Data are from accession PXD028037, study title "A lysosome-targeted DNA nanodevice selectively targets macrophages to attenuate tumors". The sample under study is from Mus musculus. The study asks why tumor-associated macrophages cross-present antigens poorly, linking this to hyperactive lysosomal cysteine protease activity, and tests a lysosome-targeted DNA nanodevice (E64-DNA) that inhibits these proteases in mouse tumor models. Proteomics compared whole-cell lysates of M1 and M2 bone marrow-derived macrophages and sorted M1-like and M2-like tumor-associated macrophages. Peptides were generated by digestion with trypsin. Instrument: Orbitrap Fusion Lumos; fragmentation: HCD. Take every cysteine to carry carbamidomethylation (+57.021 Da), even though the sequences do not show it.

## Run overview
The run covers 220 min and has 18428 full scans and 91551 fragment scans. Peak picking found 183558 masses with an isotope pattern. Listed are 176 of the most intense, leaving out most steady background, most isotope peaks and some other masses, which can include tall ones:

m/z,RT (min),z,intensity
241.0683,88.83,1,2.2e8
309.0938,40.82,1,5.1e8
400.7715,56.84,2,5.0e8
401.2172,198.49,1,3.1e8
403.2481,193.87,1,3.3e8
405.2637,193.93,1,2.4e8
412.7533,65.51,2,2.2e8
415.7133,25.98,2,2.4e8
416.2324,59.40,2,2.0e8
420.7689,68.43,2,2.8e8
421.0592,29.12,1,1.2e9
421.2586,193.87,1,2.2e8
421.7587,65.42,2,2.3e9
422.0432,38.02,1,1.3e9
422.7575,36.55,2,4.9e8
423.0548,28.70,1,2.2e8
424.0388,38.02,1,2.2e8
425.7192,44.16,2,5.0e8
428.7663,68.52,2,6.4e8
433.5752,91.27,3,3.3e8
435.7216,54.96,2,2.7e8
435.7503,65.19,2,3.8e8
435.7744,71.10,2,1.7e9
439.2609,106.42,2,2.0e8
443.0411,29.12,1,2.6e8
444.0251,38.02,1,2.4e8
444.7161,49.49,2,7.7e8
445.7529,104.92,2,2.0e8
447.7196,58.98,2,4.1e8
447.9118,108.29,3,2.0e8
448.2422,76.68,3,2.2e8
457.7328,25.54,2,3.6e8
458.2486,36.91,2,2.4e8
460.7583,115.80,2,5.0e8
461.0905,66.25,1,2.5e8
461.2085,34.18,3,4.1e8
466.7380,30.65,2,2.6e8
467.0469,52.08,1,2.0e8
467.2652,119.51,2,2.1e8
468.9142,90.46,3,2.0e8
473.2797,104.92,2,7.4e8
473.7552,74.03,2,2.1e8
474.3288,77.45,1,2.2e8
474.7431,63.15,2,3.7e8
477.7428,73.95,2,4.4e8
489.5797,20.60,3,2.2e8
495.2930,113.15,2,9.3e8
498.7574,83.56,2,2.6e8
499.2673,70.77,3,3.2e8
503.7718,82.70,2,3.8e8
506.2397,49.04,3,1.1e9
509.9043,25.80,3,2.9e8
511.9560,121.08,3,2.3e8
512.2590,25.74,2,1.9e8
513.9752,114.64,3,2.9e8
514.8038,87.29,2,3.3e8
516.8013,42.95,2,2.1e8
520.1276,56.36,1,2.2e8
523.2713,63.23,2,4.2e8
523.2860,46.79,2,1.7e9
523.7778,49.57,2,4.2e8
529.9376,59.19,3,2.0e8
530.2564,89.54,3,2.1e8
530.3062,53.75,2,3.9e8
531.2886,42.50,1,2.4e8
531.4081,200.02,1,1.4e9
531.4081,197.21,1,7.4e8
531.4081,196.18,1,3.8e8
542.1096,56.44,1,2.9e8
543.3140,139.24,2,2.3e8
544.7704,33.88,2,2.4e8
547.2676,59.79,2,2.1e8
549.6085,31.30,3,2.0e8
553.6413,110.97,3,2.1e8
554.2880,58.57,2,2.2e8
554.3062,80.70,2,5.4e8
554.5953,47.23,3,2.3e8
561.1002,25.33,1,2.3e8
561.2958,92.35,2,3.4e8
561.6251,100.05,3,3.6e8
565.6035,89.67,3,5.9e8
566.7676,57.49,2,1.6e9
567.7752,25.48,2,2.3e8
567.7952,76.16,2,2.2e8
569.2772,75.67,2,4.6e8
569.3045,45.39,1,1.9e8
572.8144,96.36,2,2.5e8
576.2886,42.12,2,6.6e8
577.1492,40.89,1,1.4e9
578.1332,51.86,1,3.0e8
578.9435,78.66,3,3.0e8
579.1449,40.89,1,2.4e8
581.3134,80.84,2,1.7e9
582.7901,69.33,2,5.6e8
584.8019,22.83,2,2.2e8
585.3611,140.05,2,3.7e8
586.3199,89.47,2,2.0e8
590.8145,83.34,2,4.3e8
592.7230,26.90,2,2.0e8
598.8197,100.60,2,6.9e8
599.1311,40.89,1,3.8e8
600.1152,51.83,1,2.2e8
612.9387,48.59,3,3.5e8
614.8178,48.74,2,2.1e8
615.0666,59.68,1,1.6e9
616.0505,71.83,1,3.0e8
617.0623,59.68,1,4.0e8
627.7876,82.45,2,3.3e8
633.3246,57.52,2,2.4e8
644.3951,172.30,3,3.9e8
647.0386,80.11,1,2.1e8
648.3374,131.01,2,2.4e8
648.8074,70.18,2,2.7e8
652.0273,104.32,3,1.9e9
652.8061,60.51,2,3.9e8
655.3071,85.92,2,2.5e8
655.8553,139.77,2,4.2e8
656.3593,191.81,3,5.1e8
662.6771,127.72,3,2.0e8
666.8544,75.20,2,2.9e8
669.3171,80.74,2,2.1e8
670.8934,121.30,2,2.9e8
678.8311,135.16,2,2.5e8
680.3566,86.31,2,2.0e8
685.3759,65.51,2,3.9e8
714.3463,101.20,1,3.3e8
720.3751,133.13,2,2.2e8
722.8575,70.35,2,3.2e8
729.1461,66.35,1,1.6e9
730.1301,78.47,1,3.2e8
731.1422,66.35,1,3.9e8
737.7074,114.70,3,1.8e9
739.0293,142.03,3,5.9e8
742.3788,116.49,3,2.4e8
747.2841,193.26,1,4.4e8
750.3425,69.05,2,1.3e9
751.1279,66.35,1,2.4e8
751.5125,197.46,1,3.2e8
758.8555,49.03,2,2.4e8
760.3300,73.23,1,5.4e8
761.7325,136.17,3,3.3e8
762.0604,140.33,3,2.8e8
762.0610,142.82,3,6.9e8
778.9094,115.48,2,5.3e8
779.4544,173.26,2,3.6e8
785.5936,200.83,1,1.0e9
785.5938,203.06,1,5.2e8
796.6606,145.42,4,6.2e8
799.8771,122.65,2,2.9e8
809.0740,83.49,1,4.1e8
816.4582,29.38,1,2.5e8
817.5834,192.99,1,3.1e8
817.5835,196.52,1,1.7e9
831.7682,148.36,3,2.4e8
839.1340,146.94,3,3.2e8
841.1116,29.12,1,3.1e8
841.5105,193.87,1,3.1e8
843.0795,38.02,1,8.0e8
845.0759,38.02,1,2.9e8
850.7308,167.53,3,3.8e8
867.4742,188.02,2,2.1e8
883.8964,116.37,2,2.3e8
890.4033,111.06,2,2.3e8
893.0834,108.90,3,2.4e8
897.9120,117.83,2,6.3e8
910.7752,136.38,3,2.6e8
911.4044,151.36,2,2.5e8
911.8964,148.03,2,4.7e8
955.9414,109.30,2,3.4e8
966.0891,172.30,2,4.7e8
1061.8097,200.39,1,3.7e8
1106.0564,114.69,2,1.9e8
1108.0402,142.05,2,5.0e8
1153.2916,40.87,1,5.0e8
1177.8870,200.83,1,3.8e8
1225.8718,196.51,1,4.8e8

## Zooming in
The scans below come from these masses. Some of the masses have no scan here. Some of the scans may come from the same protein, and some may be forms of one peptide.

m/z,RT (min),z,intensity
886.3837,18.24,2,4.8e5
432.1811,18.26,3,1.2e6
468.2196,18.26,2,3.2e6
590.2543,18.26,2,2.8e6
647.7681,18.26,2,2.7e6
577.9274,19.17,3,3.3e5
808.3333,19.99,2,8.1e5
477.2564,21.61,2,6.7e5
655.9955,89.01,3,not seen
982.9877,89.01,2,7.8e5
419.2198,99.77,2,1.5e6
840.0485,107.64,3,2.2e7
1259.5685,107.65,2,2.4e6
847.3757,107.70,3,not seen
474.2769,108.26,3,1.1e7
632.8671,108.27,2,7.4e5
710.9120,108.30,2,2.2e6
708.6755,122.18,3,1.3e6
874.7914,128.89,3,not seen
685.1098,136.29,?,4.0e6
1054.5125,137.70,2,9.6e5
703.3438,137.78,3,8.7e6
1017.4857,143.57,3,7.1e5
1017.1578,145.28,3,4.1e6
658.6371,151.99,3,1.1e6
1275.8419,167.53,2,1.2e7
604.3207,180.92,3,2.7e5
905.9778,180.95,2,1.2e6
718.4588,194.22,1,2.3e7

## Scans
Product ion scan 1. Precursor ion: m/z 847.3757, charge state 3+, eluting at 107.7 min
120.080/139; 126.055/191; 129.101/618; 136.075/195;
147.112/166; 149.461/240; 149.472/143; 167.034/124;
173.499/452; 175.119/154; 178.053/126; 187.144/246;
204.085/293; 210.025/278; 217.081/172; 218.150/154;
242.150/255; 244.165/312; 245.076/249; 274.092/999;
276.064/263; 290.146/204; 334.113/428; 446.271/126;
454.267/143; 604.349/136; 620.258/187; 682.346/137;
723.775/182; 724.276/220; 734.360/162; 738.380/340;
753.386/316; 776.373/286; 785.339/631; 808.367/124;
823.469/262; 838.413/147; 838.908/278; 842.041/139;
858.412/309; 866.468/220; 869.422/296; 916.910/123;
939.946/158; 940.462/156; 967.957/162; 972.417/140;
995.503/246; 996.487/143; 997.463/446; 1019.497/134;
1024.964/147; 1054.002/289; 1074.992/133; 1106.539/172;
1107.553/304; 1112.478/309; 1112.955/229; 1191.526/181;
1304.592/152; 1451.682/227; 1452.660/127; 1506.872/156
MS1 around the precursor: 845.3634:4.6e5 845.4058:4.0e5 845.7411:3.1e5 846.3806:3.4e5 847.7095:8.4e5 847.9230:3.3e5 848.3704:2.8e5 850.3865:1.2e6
Annotation: 120.08 -> imm. F; 129.10 -> y1-H2O; 136.08 -> imm. Y; 147.11 -> y1; 217.08 -> a2; 218.15 -> y2; 245.08 -> b2; 682.35 -> y6; 723.78 -> b12^2; 724.28 -> b12^2+i; 753.39 -> y7; 866.47 -> y8; 916.91 -> y16^2; 995.50 -> y9; 1074.99 -> y19^2
Leading candidate: DEFTNTCPSDKEVEIAYSDVAK + a sodium ion in place of a proton (+21.982 Da) (site open) [uncertain, 40%]
Protein: Chloride intracellular channel protein 4 (Clic4, Q9QYB1), if the peptide is right

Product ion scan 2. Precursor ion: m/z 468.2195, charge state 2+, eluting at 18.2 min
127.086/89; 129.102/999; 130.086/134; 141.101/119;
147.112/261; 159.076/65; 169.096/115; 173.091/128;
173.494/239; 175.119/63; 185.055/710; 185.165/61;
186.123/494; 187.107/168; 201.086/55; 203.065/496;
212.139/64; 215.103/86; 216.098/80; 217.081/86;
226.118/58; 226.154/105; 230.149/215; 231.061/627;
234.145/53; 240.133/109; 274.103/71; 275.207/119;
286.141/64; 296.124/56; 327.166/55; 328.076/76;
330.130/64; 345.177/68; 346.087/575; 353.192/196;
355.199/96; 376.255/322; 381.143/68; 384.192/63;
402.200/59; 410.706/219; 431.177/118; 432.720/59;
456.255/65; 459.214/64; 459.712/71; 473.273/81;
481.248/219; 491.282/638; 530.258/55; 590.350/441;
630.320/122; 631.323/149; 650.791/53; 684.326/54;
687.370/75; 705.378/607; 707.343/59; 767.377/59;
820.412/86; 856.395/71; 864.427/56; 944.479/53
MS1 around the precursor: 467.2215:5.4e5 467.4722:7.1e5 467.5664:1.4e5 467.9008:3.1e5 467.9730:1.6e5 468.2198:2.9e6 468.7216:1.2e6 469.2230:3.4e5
Annotation: 129.10 -> y1-H2O; 130.09 -> y1-NH3; 147.11 -> y1; 187.11 -> internal DV-CO; 203.07 -> a2; 212.14 -> internal TK-H2O; 215.10 -> internal DV; 217.08 -> internal DT; 230.15 -> internal TK; 231.06 -> b2; 275.21 -> y2; 327.17 -> internal DTK-H2O; 328.08 -> b3-H2O; 330.13 -> internal DDV; 345.18 -> internal DTK; 346.09 -> b3; 353.19 -> y6^2; 376.26 -> y3; 410.71 -> y7^2; 431.18 -> internal DVDT; 459.21 -> precursor-H2O^2; 459.71 -> precursor-H2O^2+i; 473.27 -> y4-H2O; 491.28 -> y4; 590.35 -> y5; 687.37 -> y6-H2O; 705.38 -> y6
Leading candidate: DDDVDTKK [secure, 99%]
Protein: Prothymosin alpha (Ptma, P26350)

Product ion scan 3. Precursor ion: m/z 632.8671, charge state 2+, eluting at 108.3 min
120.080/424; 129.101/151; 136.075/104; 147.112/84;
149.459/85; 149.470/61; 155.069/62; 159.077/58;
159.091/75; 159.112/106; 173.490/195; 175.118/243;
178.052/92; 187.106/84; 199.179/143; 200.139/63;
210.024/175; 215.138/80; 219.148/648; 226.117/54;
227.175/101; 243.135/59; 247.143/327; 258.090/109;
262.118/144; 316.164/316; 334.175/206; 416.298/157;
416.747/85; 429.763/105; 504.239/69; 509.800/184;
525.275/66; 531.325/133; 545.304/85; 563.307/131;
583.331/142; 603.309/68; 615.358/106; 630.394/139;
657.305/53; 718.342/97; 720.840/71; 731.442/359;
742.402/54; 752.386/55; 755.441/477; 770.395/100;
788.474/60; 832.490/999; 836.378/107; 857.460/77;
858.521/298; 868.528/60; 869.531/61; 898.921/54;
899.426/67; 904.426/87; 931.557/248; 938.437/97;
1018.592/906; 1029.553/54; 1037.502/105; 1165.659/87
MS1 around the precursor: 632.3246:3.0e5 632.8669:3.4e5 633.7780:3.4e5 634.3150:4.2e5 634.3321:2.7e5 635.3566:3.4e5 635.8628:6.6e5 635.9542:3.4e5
Annotation: 120.08 -> imm. F; 159.11 -> internal SV-CO; 175.12 -> y1; 187.11 -> internal SV; 219.15 -> a2; 247.14 -> b2; 316.16 -> b3-H2O; 334.18 -> b3; 416.30 -> y3; 416.75 -> y7^2; 509.80 -> y9^2; 531.33 -> y4; 583.33 -> y10^2; 630.39 -> y5; 731.44 -> y6; 832.49 -> y7; 931.56 -> y8; 1018.59 -> y9; 1165.66 -> y10
Leading candidate: VFSVTTVDLKR [secure, 99%]
Protein: Chloride intracellular channel protein 4 (Clic4, Q9QYB1)

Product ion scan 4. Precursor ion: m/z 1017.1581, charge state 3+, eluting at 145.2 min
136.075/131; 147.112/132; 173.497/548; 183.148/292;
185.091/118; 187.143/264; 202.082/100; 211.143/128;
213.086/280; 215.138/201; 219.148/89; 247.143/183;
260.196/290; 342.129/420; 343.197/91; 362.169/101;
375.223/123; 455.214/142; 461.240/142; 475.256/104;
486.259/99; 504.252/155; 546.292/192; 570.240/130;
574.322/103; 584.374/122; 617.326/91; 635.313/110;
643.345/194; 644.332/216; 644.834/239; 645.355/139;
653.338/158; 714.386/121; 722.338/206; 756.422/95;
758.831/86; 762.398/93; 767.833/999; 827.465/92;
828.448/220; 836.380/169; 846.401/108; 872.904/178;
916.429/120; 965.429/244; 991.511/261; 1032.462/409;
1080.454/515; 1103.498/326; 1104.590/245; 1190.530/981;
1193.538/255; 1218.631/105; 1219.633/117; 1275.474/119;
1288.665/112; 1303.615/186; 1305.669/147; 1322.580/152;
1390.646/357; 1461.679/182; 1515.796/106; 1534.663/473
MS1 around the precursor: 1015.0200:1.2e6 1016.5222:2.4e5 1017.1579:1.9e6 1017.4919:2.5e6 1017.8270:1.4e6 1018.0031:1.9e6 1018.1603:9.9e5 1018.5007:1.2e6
Annotation: 136.08 -> imm. Y; 147.11 -> y1; 183.15 -> internal PL-CO; 185.09 -> internal SP; 187.14 -> a2; 202.08 -> internal NS; 211.14 -> internal PL; 213.09 -> internal PD; 215.14 -> b2; 260.20 -> y2; 342.13 -> internal PDE; 343.20 -> b3; 375.22 -> y3; 455.21 -> internal LPDE; 486.26 -> y4-H2O; 570.24 -> internal PDEID; 584.37 -> b5; 635.31 -> y5; 644.33 -> b11-H2O^2; 644.83 -> b11-NH3^2; 653.34 -> b11^2; 722.34 -> y6; 758.83 -> y13-H2O^2; 767.83 -> y13^2; 828.45 -> b7; 836.38 -> y7; 872.90 -> y15^2; 916.43 -> y16^2; 965.43 -> y8; 991.51 -> b8; 1080.45 -> y9; 1104.59 -> b9; 1193.54 -> y10; 1218.63 -> b10; 1219.63 -> b10+i; 1288.67 -> b11-NH3; 1305.67 -> b11; 1322.58 -> y11; 1515.80 -> b13; 1534.66 -> y13
Leading candidate: TLQKLDEYLNSPLPDEIDENSMEDIK [secure, 99%]
Protein: Chloride intracellular channel protein 4 (Clic4, Q9QYB1)
Likely also present: VFVDLASISAGENDIDVDR [z=2] - 247.14 -> b2; 461.24 -> b4; 574.32 -> b5; 617.33 -> y5; 846.40 -> y7; 1032.46 -> y9; 1103.50 -> y10; 1190.53 -> y11; 1303.62 -> y12; 1390.65 -> y13; 1461.68 -> y14

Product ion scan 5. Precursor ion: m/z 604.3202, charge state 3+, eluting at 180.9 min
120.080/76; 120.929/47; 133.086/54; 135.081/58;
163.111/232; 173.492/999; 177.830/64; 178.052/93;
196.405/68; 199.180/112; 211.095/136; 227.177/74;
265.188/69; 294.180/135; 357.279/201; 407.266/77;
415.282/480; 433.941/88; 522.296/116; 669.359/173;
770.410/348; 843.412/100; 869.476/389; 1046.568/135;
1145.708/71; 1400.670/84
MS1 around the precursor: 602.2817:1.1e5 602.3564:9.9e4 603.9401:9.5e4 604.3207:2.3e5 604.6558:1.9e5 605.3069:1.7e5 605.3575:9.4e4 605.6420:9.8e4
Annotation: 120.08 -> imm. F; 199.18 -> a2; 227.18 -> b2; 294.18 -> y2; 407.27 -> y3; 522.30 -> y4; 669.36 -> y5; 770.41 -> y6; 843.41 -> b8; 869.48 -> y7
Leading candidate: LLDTDLDGVVTFDLFK [secure, 99%]
Protein: Calpain-1 catalytic subunit (Capn1, O35350)

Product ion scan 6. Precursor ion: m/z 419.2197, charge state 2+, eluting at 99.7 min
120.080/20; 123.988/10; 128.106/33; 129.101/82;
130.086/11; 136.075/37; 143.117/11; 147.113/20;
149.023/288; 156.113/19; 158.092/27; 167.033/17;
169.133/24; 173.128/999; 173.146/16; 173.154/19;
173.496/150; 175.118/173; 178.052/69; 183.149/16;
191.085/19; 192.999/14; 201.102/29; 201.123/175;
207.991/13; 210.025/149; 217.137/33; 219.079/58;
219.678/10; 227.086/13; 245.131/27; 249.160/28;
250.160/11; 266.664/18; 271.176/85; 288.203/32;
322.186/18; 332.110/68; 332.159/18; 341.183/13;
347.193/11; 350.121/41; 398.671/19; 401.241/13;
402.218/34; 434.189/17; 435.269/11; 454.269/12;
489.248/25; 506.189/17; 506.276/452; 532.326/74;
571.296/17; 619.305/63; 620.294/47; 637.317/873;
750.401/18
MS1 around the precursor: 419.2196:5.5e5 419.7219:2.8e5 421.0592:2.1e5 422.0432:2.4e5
Annotation: 158.09 -> y1-NH3; 173.13 -> a2; 175.12 -> y1; 191.09 -> internal MS-CO; 201.12 -> b2; 219.08 -> internal MS; 245.13 -> y4-NH3^2; 271.18 -> y2-NH3; 288.20 -> y2; 332.11 -> internal MSM-H2O; 332.16 -> b3; 350.12 -> internal MSM; 402.22 -> y3-NH3; 489.25 -> y4-NH3; 506.28 -> y4; 619.31 -> y5-H2O; 620.29 -> y5-NH3; 637.32 -> y5; 750.40 -> y6
Leading candidate: SLMSMIR [secure, 99%]
Protein: Shootin-1 (Shtn1, Q8K2Q9)

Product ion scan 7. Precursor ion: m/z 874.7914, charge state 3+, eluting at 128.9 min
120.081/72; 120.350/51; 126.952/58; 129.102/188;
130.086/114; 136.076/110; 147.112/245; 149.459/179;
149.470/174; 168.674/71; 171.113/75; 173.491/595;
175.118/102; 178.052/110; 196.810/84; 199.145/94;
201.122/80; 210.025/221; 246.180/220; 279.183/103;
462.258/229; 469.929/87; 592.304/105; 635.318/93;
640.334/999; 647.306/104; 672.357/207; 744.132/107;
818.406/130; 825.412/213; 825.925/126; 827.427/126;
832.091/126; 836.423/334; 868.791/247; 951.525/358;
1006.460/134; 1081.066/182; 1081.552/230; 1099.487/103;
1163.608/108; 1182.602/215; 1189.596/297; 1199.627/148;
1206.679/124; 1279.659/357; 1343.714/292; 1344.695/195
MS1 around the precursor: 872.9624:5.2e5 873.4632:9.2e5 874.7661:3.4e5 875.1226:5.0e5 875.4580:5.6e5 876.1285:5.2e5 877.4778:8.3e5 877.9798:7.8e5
Annotation: 120.08 -> imm. F; 129.10 -> y1-H2O; 130.09 -> y1-NH3; 147.11 -> y1; 246.18 -> y2; 279.18 -> b3-H2O; 462.26 -> y4; 640.33 -> y11^2; 672.36 -> b13^2; 825.41 -> y7; 827.43 -> y15-H2O^2; 832.09 -> y23^3; 836.42 -> y15^2; 868.79 -> precursor-H2O^3; 951.53 -> b9; 1081.07 -> b20^2; 1163.61 -> y21^2; 1182.60 -> y10; 1279.66 -> y11; 1343.71 -> b13
Leading candidate: KPADLQNLAPGTHPPFITFN[+0.9840]SEVK [probable, 85%]
Protein: Chloride intracellular channel protein 4 (Clic4, Q9QYB1)

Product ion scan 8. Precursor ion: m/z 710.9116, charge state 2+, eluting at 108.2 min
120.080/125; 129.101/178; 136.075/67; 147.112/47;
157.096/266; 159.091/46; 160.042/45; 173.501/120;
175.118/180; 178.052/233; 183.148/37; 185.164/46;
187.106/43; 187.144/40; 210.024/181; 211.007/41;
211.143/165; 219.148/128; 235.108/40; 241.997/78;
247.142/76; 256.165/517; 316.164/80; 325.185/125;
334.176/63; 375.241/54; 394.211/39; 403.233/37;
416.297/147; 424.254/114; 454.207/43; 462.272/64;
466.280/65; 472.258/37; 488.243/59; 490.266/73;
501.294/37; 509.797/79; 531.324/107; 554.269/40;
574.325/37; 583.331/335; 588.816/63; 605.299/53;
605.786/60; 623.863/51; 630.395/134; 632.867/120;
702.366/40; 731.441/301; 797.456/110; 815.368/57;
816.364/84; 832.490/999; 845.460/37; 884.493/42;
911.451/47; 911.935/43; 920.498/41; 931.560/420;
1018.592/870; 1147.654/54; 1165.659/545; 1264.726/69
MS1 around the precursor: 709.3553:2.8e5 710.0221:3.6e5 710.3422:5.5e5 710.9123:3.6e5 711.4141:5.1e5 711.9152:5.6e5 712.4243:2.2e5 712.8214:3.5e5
Compared with scan 3, this peptide measures about 156.09 Da heavier. The two peak together, so the shorter may have broken off the longer in the ion source. Shared peaks include scan 3's y5, y6, y7, y8, y9, y9^2, y10 and y10^2. Shifted by that mass: that scan's b2 to 403.23 (b4 here), b3 to 490.27 (b5 here).
Annotation: 120.08 -> imm. F; 129.10 -> a2; 157.10 -> b2; 175.12 -> y1; 187.11 -> internal SV; 219.15 -> internal VF-CO; 235.11 -> internal FS; 247.14 -> internal VF; 256.17 -> b3; 316.16 -> internal VFS-H2O; 334.18 -> internal VFS; 375.24 -> a4; 403.23 -> b4; 416.30 -> y3; 462.27 -> a5; 466.28 -> y8^2; 472.26 -> b5-H2O; 490.27 -> b5; 509.80 -> y9^2; 531.32 -> y4; 574.33 -> y10-H2O^2; 583.33 -> y10^2; 623.86 -> b12^2; 630.40 -> y5; 632.87 -> y11^2; 731.44 -> y6; 832.49 -> y7; 931.56 -> y8; 1018.59 -> y9; 1147.65 -> y10-H2O; 1165.66 -> y10; 1264.73 -> y11
Leading candidate: GVVFSVTTVDLKR [secure, 99%]
Protein: Chloride intracellular channel protein 4 (Clic4, Q9QYB1)

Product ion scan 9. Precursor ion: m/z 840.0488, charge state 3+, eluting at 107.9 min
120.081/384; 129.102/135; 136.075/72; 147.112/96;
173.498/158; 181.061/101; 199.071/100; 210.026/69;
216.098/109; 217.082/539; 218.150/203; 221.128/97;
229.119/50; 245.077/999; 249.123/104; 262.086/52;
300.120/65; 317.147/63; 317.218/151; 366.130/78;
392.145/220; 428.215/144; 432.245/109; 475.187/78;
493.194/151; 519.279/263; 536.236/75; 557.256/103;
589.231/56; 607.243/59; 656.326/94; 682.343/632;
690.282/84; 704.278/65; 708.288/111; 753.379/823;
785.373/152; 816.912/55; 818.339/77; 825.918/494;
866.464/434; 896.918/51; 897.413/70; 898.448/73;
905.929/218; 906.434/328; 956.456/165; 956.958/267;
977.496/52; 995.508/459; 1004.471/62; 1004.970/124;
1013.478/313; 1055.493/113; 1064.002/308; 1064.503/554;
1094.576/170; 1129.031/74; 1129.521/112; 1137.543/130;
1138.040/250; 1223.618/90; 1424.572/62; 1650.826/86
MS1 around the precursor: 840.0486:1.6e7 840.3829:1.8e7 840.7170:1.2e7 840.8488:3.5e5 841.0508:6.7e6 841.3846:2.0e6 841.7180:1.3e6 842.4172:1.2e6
Annotation: 120.08 -> imm. F; 129.10 -> y1-H2O; 136.08 -> imm. Y; 147.11 -> y1; 216.10 -> internal TN; 217.08 -> a2; 218.15 -> y2; 221.13 -> internal FT-CO; 229.12 -> internal EV; 245.08 -> b2; 249.12 -> internal FT; 262.09 -> internal TC; 300.12 -> internal PSD; 317.15 -> internal TNT; 317.22 -> y3; 366.13 -> internal YSD; 392.15 -> b3; 428.22 -> internal PSDK; 432.25 -> y4; 475.19 -> b4-H2O; 493.19 -> b4; 519.28 -> y5; 557.26 -> internal PSDKE; 589.23 -> b5-H2O; 607.24 -> b5; 656.33 -> internal PSDKEV; 682.34 -> y6; 704.28 -> b12-NH3^2; 708.29 -> b6; 753.38 -> y7; 816.91 -> y15-H2O^2; 825.92 -> y15^2; 866.46 -> y8; 897.41 -> y16-NH3^2; 905.93 -> y16^2; 906.43 -> y16^2+i; 956.46 -> y17^2; 956.96 -> y17^2+i; 977.50 -> y9-H2O; 995.51 -> y9; 1004.47 -> y18-H2O^2; 1004.97 -> y18-NH3^2; 1013.48 -> y18^2; 1055.49 -> y19-NH3^2; 1064.00 -> y19^2; 1064.50 -> y19^2+i; 1094.58 -> y10; 1129.03 -> y20-NH3^2; 1137.54 -> y20^2; 1138.04 -> y20^2+i; 1223.62 -> y11; 1424.57 -> b12; 1650.83 -> y15
Leading candidate: DEFTNTCPSDKEVEIAYSDVAK [secure, 99%]
Protein: Chloride intracellular channel protein 4 (Clic4, Q9QYB1)

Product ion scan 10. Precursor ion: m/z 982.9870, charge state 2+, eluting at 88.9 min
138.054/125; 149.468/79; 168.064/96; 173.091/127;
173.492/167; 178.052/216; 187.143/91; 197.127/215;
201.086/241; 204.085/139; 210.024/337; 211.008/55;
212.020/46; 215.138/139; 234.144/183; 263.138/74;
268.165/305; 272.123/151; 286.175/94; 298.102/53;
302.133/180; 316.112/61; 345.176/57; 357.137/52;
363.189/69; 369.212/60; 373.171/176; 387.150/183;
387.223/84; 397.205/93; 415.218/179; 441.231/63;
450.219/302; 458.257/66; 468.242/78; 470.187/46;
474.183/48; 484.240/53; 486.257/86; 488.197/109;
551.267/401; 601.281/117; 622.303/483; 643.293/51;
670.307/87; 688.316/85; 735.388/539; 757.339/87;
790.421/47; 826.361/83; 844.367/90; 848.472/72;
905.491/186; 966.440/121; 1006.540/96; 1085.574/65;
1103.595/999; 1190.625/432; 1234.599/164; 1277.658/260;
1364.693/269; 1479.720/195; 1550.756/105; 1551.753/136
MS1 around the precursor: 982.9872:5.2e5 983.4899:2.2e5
Annotation: 173.09 -> internal TA; 187.14 -> a2; 197.13 -> b2-H2O; 201.09 -> internal AE; 215.14 -> b2; 234.14 -> y2; 268.17 -> b3-H2O; 272.12 -> internal AEA; 286.18 -> b3; 298.10 -> internal EAD-H2O; 302.13 -> internal TAE; 316.11 -> internal EAD; 345.18 -> y3-H2O; 363.19 -> y3; 369.21 -> internal PTGI; 373.17 -> internal TAEA; 387.15 -> internal AEAD; 387.22 -> a4; 397.21 -> b4-H2O; 415.22 -> b4; 450.22 -> y4; 468.24 -> b5-H2O; 486.26 -> b5; 551.27 -> y5; 601.28 -> b6; 622.30 -> y6; 670.31 -> b7-H2O; 688.32 -> b7; 735.39 -> y7; 757.34 -> b8-H2O; 844.37 -> b9-H2O; 848.47 -> y8; 905.49 -> y9; 1006.54 -> y10; 1085.57 -> y11-H2O; 1103.60 -> y11; 1190.63 -> y12; 1277.66 -> y13; 1364.69 -> y14; 1479.72 -> y15; 1550.76 -> y16; 1551.75 -> y16+i
Leading candidate: LTAEADSSSPTGILATSESK [secure, 99%]
Protein: Shootin-1 (Shtn1, Q8K2Q9)

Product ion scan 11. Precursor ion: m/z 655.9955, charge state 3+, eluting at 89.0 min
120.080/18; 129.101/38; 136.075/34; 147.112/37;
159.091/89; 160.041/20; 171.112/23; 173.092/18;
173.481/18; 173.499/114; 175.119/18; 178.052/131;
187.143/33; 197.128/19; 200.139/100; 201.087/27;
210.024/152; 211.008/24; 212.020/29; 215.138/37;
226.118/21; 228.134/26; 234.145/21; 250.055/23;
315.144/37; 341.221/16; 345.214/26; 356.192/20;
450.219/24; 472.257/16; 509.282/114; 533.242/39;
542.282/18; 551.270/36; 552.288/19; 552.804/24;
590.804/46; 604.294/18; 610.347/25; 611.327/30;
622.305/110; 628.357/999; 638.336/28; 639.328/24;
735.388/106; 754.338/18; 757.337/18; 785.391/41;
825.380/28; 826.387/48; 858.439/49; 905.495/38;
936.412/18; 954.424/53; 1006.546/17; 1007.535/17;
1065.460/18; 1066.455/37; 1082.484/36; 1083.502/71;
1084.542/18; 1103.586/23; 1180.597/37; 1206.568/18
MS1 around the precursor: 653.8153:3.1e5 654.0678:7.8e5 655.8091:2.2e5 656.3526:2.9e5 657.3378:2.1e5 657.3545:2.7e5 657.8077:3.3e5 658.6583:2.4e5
Annotation: 129.10 -> y1-H2O; 147.11 -> y1; 173.09 -> y3-H2O^2; 187.14 -> a2; 197.13 -> b2-H2O; 215.14 -> b2; 234.15 -> y2; 450.22 -> y4; 551.27 -> y5; 604.29 -> y6-H2O; 622.31 -> y6; 639.33 -> y13^2; 735.39 -> y7; 757.34 -> b8-H2O; 905.50 -> y9; 1006.55 -> y10; 1103.59 -> y11
Leading candidate: LTAEADSSSPTGILATSESK with an M+1 precursor [secure, 99%]
Protein: Shootin-1 (Shtn1, Q8K2Q9)

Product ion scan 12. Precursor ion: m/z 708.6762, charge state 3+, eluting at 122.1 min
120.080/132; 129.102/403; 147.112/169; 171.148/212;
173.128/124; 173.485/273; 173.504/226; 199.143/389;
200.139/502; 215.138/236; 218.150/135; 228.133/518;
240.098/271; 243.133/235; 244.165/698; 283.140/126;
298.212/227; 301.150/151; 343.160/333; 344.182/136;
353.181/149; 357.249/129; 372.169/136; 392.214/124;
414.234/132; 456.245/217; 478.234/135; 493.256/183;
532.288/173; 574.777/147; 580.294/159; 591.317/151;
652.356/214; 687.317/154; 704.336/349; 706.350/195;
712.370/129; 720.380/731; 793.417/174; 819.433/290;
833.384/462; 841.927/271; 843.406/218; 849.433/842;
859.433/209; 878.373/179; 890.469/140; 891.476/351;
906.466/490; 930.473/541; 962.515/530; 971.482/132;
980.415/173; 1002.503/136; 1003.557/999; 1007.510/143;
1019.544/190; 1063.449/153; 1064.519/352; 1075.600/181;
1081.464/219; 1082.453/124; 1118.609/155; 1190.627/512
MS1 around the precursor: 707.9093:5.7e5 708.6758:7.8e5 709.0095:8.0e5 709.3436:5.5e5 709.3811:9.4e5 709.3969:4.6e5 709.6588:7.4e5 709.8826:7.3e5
Annotation: 120.08 -> imm. F; 129.10 -> y1-H2O; 147.11 -> y1; 244.17 -> y2; 357.25 -> y3; 532.29 -> b4; 687.32 -> b6-NH3; 704.34 -> b6; 833.38 -> b7; 859.43 -> y7; 930.47 -> y8; 980.42 -> b8; 1063.45 -> b9-H2O; 1081.46 -> b9
Leading candidate: RFLDGDEM[+15.9949]TLADCNLLPK [secure, 99%]
Protein: Chloride intracellular channel protein 4 (Clic4, Q9QYB1)

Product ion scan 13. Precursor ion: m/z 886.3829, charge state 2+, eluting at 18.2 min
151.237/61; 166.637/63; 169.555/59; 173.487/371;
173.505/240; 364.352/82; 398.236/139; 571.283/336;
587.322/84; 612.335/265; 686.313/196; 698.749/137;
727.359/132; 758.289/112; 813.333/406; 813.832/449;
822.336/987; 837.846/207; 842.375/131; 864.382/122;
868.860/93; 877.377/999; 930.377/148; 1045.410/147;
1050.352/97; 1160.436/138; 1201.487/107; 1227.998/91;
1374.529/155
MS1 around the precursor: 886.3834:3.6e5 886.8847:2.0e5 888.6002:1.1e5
Annotation: no ion series assigned
Leading candidate: no reliable match

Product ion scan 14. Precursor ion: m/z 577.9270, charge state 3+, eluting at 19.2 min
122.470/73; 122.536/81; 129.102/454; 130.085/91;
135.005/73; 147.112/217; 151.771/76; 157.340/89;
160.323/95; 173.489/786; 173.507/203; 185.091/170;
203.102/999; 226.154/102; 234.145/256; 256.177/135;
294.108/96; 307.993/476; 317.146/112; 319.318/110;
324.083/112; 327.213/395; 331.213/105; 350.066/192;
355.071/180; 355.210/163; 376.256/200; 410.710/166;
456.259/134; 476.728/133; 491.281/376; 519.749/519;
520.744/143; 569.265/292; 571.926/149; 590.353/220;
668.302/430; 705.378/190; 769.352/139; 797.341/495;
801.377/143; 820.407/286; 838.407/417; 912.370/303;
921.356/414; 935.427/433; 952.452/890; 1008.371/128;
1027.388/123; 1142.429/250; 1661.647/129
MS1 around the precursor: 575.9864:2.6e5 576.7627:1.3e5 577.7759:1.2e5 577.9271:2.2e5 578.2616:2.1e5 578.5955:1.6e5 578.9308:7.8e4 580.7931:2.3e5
Annotation: 129.10 -> y1-H2O; 130.09 -> y1-NH3; 147.11 -> y1; 256.18 -> b2; 327.21 -> b3; 376.26 -> y3; 410.71 -> y7^2; 456.26 -> b4; 491.28 -> y4; 571.93 -> precursor-H2O^3; 590.35 -> y5; 668.30 -> b6; 705.38 -> y6; 769.35 -> a7; 797.34 -> b7; 820.41 -> y7; 912.37 -> b8; 935.43 -> y8; 1027.39 -> b9; 1142.43 -> b10
Leading candidate: RVAED[-18.0106]DEDDDVDTKK [uncertain, 45%]; RVAEDD[-18.0106]EDDDVDTKK [uncertain, 45%]
These differ only in where the modification sits.
Protein: Prothymosin alpha (Ptma, P26350)

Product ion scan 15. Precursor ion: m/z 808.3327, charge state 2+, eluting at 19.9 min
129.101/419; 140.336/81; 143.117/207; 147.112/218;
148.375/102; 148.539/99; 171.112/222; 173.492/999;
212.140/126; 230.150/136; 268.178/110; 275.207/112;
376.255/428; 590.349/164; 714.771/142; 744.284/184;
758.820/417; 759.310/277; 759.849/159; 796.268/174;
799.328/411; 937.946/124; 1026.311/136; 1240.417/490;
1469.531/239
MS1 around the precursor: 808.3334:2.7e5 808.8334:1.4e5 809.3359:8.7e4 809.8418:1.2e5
Annotation: 129.10 -> y1-H2O; 143.12 -> a2; 147.11 -> y1; 171.11 -> b2; 212.14 -> internal TK-H2O; 230.15 -> internal TK; 275.21 -> y2; 376.26 -> y3; 590.35 -> y5; 714.77 -> y12-NH3^2; 799.33 -> precursor-H2O^2; 1026.31 -> b9; 1240.42 -> b11
Leading candidate: VAEDDEDDDVDTKK with a sodium ion in place of a proton (+21.982 Da); the site is not settled [uncertain, 40%]
Protein: Prothymosin alpha (Ptma, P26350), if the peptide is right

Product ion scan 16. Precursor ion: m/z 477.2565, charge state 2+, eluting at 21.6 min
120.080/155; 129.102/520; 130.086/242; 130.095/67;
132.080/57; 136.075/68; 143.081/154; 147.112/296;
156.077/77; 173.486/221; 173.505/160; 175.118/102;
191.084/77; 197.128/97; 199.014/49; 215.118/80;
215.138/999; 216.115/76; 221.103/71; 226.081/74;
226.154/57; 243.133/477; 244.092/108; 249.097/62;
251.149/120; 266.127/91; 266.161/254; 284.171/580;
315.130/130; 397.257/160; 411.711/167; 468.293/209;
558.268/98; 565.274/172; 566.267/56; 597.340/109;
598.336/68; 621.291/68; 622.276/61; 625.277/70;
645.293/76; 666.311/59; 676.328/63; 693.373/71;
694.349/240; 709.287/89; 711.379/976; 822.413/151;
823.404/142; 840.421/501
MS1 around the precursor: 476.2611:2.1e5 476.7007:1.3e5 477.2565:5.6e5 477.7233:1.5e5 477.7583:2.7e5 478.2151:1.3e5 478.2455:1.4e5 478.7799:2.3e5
Annotation: 129.10 -> y1-H2O; 130.09 -> y1-NH3; 147.11 -> y1; 215.14 -> a2; 226.08 -> internal EN-H2O; 243.13 -> b2; 244.09 -> internal EN; 251.15 -> internal LH; 266.16 -> y2-H2O; 284.17 -> y2; 315.13 -> internal NEA; 397.26 -> y3; 411.71 -> y7-H2O^2; 468.29 -> y4; 597.34 -> y5; 693.37 -> y6-H2O; 694.35 -> y6-NH3; 711.38 -> y6; 822.41 -> y7-H2O; 823.40 -> y7-NH3; 840.42 -> y7
Leading candidate: LENEALHK [secure, 99%]
Protein: Shootin-1 (Shtn1, Q8K2Q9)

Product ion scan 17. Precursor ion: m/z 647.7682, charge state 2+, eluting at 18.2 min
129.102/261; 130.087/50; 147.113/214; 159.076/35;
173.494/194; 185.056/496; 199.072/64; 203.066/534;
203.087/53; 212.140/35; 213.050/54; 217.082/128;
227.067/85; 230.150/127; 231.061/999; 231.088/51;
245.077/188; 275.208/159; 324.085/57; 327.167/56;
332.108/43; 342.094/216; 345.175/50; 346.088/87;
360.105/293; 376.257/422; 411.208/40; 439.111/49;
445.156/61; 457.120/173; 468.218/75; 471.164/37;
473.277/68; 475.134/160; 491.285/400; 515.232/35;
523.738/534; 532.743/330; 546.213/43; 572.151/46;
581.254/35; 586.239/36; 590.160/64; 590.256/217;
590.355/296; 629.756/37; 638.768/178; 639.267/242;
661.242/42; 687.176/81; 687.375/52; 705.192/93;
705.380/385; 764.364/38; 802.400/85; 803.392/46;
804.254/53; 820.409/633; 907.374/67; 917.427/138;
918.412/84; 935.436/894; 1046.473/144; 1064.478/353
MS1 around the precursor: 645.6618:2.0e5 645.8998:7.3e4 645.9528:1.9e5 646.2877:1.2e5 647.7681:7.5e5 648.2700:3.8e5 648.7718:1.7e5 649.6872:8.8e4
Against scan 2, the neutral mass is about 359.10 Da heavier. The two peak together, so the shorter may have broken off the longer in the ion source. Shared peaks include that scan's b2, y1, y2, y3, y4, y5 and y6. Shifted by that mass, divided by the ion's charge: scan 2's b3 to 705.19 (b6 here), y6^2 to 532.74 (y9^2 here), y7^2 to 590.26 (y10^2 here).
Annotation: 129.10 -> y1-H2O; 130.09 -> y1-NH3; 147.11 -> y1; 199.07 -> internal DT-H2O; 203.07 -> a2; 212.14 -> internal TK-H2O; 213.05 -> b2-H2O; 217.08 -> internal DT; 227.07 -> internal DE-H2O; 230.15 -> internal TK; 231.06 -> b2; 245.08 -> internal DE; 275.21 -> y2; 332.11 -> a3; 342.09 -> b3-H2O; 346.09 -> internal DDD; 360.11 -> b3; 376.26 -> y3; 445.16 -> internal DDDV; 457.12 -> b4-H2O; 468.22 -> y8^2; 473.28 -> y4-H2O; 475.13 -> b4; 491.29 -> y4; 523.74 -> y9-H2O^2; 532.74 -> y9^2; 572.15 -> b5-H2O; 581.25 -> y10-H2O^2; 590.16 -> b5; 590.26 -> y10^2; 590.36 -> y5; 638.77 -> precursor-H2O^2; 639.27 -> precursor-H2O^2+i; 687.18 -> b6-H2O; 687.38 -> y6-H2O; 705.19 -> b6; 705.38 -> y6; 802.40 -> y7-H2O; 804.25 -> b7; 820.41 -> y7; 917.43 -> y8-H2O; 918.41 -> y8-NH3; 935.44 -> y8; 1046.47 -> y9-H2O; 1064.48 -> y9
Leading candidate: DDEDDDVDTKK [secure, 99%]
Protein: Prothymosin alpha (Ptma, P26350)

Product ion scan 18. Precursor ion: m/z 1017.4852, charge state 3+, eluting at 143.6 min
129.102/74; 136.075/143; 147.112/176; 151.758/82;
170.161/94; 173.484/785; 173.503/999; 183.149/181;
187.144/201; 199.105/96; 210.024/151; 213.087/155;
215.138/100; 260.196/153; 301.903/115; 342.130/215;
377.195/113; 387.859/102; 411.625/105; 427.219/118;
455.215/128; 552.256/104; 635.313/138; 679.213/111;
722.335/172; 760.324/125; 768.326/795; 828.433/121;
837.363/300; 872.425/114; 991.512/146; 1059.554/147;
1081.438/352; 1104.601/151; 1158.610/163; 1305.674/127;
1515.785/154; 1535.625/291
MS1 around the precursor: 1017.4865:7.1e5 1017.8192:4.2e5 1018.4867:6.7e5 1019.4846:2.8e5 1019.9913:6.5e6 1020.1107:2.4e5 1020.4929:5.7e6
Relative to scan 4, the neutral mass is about 0.98 Da heavier. Shared peaks include scan 4's b8, b9, b11, b13, y1, y2, y5 and y6. Shifted by that mass, divided by the ion's charge: scan 4's y7 to 837.36, y9 to 1081.44, y13 to 1535.63, y13^2 to 768.33.
Annotation: 129.10 -> y1-H2O; 136.08 -> imm. Y; 147.11 -> y1; 187.14 -> a2; 213.09 -> internal PD; 215.14 -> b2; 260.20 -> y2; 342.13 -> internal PDE; 455.22 -> internal LPDE; 635.31 -> y5; 722.34 -> y6; 768.33 -> y13^2; 828.43 -> b7; 837.36 -> y7; 991.51 -> b8; 1081.44 -> y9; 1104.60 -> b9; 1305.67 -> b11; 1515.79 -> b13; 1535.63 -> y13
Leading candidate: TLQKLDEYLNSPLPDEIDEN[+0.9840]SMEDIK [probable, 90%]
Protein: Chloride intracellular channel protein 4 (Clic4, Q9QYB1)

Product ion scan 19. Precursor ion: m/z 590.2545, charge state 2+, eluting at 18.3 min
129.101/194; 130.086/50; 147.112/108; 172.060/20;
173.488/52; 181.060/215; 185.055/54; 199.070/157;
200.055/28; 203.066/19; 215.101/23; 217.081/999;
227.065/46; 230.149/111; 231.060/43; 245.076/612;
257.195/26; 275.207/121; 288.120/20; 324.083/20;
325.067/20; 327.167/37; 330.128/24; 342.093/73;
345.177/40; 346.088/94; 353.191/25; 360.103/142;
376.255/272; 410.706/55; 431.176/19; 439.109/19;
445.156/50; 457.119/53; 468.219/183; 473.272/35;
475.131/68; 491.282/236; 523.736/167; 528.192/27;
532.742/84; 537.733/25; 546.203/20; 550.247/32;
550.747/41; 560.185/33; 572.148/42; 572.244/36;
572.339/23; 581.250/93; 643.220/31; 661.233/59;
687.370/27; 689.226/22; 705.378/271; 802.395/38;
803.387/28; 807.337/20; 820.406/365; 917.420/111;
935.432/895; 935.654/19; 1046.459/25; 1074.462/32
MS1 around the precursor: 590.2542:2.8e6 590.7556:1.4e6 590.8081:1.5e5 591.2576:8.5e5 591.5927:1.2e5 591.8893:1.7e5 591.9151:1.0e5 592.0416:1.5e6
Relative to scan 17, the neutral mass is about 115.03 Da lighter. The two peak together, so the shorter may have broken off the longer in the ion source. Recurring here: that scan's y2, y3, y4, y6, y7, y8, y8^2 and y9^2. Shifted by that mass: that scan's b3 to 245.08 (b2 here), b4 to 360.10 (b3 here), b5 to 475.13 (b4 here), b7 to 689.23 (b6 here).
Annotation: 129.10 -> y1-H2O; 130.09 -> y1-NH3; 147.11 -> y1; 203.07 -> internal DD-CO; 215.10 -> internal DV; 217.08 -> a2; 227.07 -> b2-H2O; 230.15 -> internal TK; 231.06 -> internal DD; 245.08 -> b2; 257.20 -> y2-H2O; 275.21 -> y2; 327.17 -> internal DTK-H2O; 330.13 -> internal DDV; 342.09 -> b3-H2O; 345.18 -> internal DTK; 346.09 -> internal DDD; 353.19 -> y6^2; 360.10 -> b3; 376.26 -> y3; 410.71 -> y7^2; 431.18 -> internal DVDT; 445.16 -> internal DDDV; 457.12 -> b4-H2O; 468.22 -> y8^2; 473.27 -> y4-H2O; 475.13 -> b4; 491.28 -> y4; 523.74 -> y9-H2O^2; 532.74 -> y9^2; 572.15 -> b5-H2O; 572.34 -> y5-H2O; 581.25 -> precursor-H2O^2; 661.23 -> a6; 687.37 -> y6-H2O; 689.23 -> b6; 705.38 -> y6; 802.40 -> y7-H2O; 820.41 -> y7; 917.42 -> y8-H2O; 935.43 -> y8; 1046.46 -> y9-H2O
Leading candidate: DEDDDVDTKK [secure, 99%]
Protein: Prothymosin alpha (Ptma, P26350)

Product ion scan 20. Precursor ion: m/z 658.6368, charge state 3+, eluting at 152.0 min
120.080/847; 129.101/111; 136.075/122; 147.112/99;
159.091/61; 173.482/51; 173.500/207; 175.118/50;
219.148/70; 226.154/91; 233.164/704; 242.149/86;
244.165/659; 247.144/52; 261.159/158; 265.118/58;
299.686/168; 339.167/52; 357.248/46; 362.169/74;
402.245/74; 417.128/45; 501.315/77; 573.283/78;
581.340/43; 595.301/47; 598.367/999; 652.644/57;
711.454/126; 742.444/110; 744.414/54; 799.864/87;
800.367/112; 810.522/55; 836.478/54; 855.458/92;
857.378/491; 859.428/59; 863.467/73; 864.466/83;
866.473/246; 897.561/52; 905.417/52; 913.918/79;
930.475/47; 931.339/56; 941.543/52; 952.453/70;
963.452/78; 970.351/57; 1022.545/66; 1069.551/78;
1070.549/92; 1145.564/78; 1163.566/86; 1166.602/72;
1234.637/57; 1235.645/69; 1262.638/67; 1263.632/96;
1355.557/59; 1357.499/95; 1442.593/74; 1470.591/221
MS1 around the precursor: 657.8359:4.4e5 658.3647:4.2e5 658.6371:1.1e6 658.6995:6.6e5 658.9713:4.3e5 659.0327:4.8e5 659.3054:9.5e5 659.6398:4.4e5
Annotation: no ion series assigned
Leading candidate: unknown

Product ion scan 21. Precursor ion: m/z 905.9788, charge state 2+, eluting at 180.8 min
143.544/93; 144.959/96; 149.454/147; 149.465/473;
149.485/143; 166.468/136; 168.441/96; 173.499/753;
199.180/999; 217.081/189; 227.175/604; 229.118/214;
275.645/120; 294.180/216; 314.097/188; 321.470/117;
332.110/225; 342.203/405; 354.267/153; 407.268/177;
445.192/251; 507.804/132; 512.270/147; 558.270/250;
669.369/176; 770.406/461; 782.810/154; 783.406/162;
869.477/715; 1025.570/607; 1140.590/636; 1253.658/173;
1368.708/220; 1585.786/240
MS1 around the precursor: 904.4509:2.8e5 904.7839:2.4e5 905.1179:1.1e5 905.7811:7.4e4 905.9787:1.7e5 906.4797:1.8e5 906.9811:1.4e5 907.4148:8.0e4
The same neutral mass as scan 5, at another charge and at about the same time. The peaks in common include scan 5's b2, y2, y3, y5, y6 and y7.
Annotation: 199.18 -> a2; 217.08 -> internal DT; 227.18 -> b2; 229.12 -> internal LD; 294.18 -> y2; 314.10 -> internal DTD-H2O; 332.11 -> internal DTD; 342.20 -> b3; 407.27 -> y3; 445.19 -> internal LDTD; 558.27 -> b5; 669.37 -> y5; 770.41 -> y6; 869.48 -> y7; 1025.57 -> y9; 1140.59 -> y10; 1253.66 -> y11; 1368.71 -> y12
Leading candidate: LLDTDLDGVVTFDLFK [secure, 99%]
Protein: Calpain-1 catalytic subunit (Capn1, O35350)

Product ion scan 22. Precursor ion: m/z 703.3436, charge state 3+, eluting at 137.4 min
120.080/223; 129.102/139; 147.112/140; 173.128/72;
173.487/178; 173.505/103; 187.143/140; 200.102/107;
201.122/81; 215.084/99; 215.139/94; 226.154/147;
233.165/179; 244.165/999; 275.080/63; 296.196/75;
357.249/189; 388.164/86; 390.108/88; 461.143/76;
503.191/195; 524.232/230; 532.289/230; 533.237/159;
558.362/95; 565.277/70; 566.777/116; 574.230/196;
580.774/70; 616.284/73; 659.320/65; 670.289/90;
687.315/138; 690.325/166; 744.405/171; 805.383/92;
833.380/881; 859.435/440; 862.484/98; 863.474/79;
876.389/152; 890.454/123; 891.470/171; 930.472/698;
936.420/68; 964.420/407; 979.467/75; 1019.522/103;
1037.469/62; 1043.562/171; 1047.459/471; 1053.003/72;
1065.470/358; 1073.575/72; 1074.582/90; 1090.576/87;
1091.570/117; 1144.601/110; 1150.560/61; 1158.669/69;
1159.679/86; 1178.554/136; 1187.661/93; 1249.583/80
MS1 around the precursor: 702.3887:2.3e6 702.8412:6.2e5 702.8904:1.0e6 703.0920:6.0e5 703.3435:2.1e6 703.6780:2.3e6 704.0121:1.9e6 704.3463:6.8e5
Relative to scan 12, this peptide measures about 16.00 Da lighter. Recurring here: that scan's b4, b7, y1, y2, y3, y7 and y8. Moved by the same mass: scan 12's b8 to 964.42, b9 to 1065.47.
Annotation: 120.08 -> imm. F; 129.10 -> y1-H2O; 147.11 -> y1; 187.14 -> internal TL-CO; 215.14 -> internal TL; 226.15 -> y2-H2O; 244.17 -> y2; 275.08 -> internal CN; 357.25 -> y3; 388.16 -> internal CNL; 390.11 -> internal DCN; 461.14 -> internal ADCN; 503.19 -> internal DCNL; 524.23 -> b9-H2O^2; 532.29 -> b4; 533.24 -> b9^2; 580.77 -> b10-H2O^2; 616.28 -> b11-H2O^2; 687.32 -> b6-NH3; 744.41 -> y6; 805.38 -> a7; 833.38 -> b7; 859.44 -> y7; 876.39 -> b15^2; 930.47 -> y8; 936.42 -> a8; 964.42 -> b8; 1037.47 -> a9; 1043.56 -> y9; 1047.46 -> b9-H2O; 1065.47 -> b9; 1144.60 -> y10; 1150.56 -> a10; 1178.55 -> b10; 1249.58 -> b11
Leading candidate: RFLDGDEMTLADCNLLPK [secure, 99%]
Protein: Chloride intracellular channel protein 4 (Clic4, Q9QYB1)

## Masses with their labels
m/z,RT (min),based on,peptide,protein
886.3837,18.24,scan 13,not assigned,-
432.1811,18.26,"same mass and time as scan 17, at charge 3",DDEDDDVDTKK,Ptma
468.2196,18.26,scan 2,DDDVDTKK,Ptma
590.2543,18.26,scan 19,DEDDDVDTKK,Ptma
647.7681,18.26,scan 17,DDEDDDVDTKK,Ptma
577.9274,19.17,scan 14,RVAED[-18.0106]DEDDDVDTKK (site uncertain),Ptma
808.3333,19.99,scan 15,"VAEDDEDDDVDTKK, carrying a sodium ion in place of a proton (+21.982 Da) at an undetermined site (only a guess)","Ptma, if the peptide is right"
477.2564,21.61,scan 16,LENEALHK,Shtn1
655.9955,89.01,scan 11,LTAEADSSSPTGILATSESK with an M+1 precursor,Shtn1
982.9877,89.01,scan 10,LTAEADSSSPTGILATSESK,Shtn1
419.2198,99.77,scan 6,SLMSMIR,Shtn1
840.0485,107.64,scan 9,DEFTNTCPSDKEVEIAYSDVAK,Clic4
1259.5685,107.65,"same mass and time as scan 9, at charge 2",DEFTNTCPSDKEVEIAYSDVAK,Clic4
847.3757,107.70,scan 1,DEFTNTCPSDKEVEIAYSDVAK with a sodium ion in place of a proton (+21.982 Da) (unlocalised) (only a guess),"Clic4, if the peptide is right"
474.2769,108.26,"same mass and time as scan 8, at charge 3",GVVFSVTTVDLKR,Clic4
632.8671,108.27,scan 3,VFSVTTVDLKR,Clic4
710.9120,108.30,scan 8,GVVFSVTTVDLKR,Clic4
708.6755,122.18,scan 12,RFLDGDEM[+15.9949]TLADCNLLPK,Clic4
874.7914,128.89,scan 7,KPADLQNLAPGTHPPFITFN[+0.9840]SEVK,Clic4
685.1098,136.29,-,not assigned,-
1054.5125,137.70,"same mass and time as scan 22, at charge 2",RFLDGDEMTLADCNLLPK,Clic4
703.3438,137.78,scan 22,RFLDGDEMTLADCNLLPK,Clic4
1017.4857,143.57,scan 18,TLQKLDEYLNSPLPDEIDEN[+0.9840]SMEDIK,Clic4
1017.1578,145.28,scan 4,TLQKLDEYLNSPLPDEIDENSMEDIK,Clic4
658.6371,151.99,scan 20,not assigned,-
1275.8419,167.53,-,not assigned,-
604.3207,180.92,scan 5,LLDTDLDGVVTFDLFK,Capn1
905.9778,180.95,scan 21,LLDTDLDGVVTFDLFK,Capn1
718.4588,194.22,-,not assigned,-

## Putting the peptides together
- Scans 2, 14, 17 and 19: 4 peptides of Prothymosin alpha (Ptma, P26350). These scans cover residues 90-104 of its 111 residues. Scan 15 may belong here too.
- Scans 3, 4, 7, 8, 9, 12, 18 and 22: 6 peptides of Chloride intracellular channel protein 4 (Clic4, Q9QYB1). These scans cover residues 49-85, 147-172, 177-194 and 228-249 of its 253 residues. Scan 1 may belong here too.
- Scans 6, 10, 11 and 16: 3 peptides of Shootin-1 (Shtn1, Q8K2Q9). These scans cover residues 294-301, 372-378 and 486-505 of its 631 residues.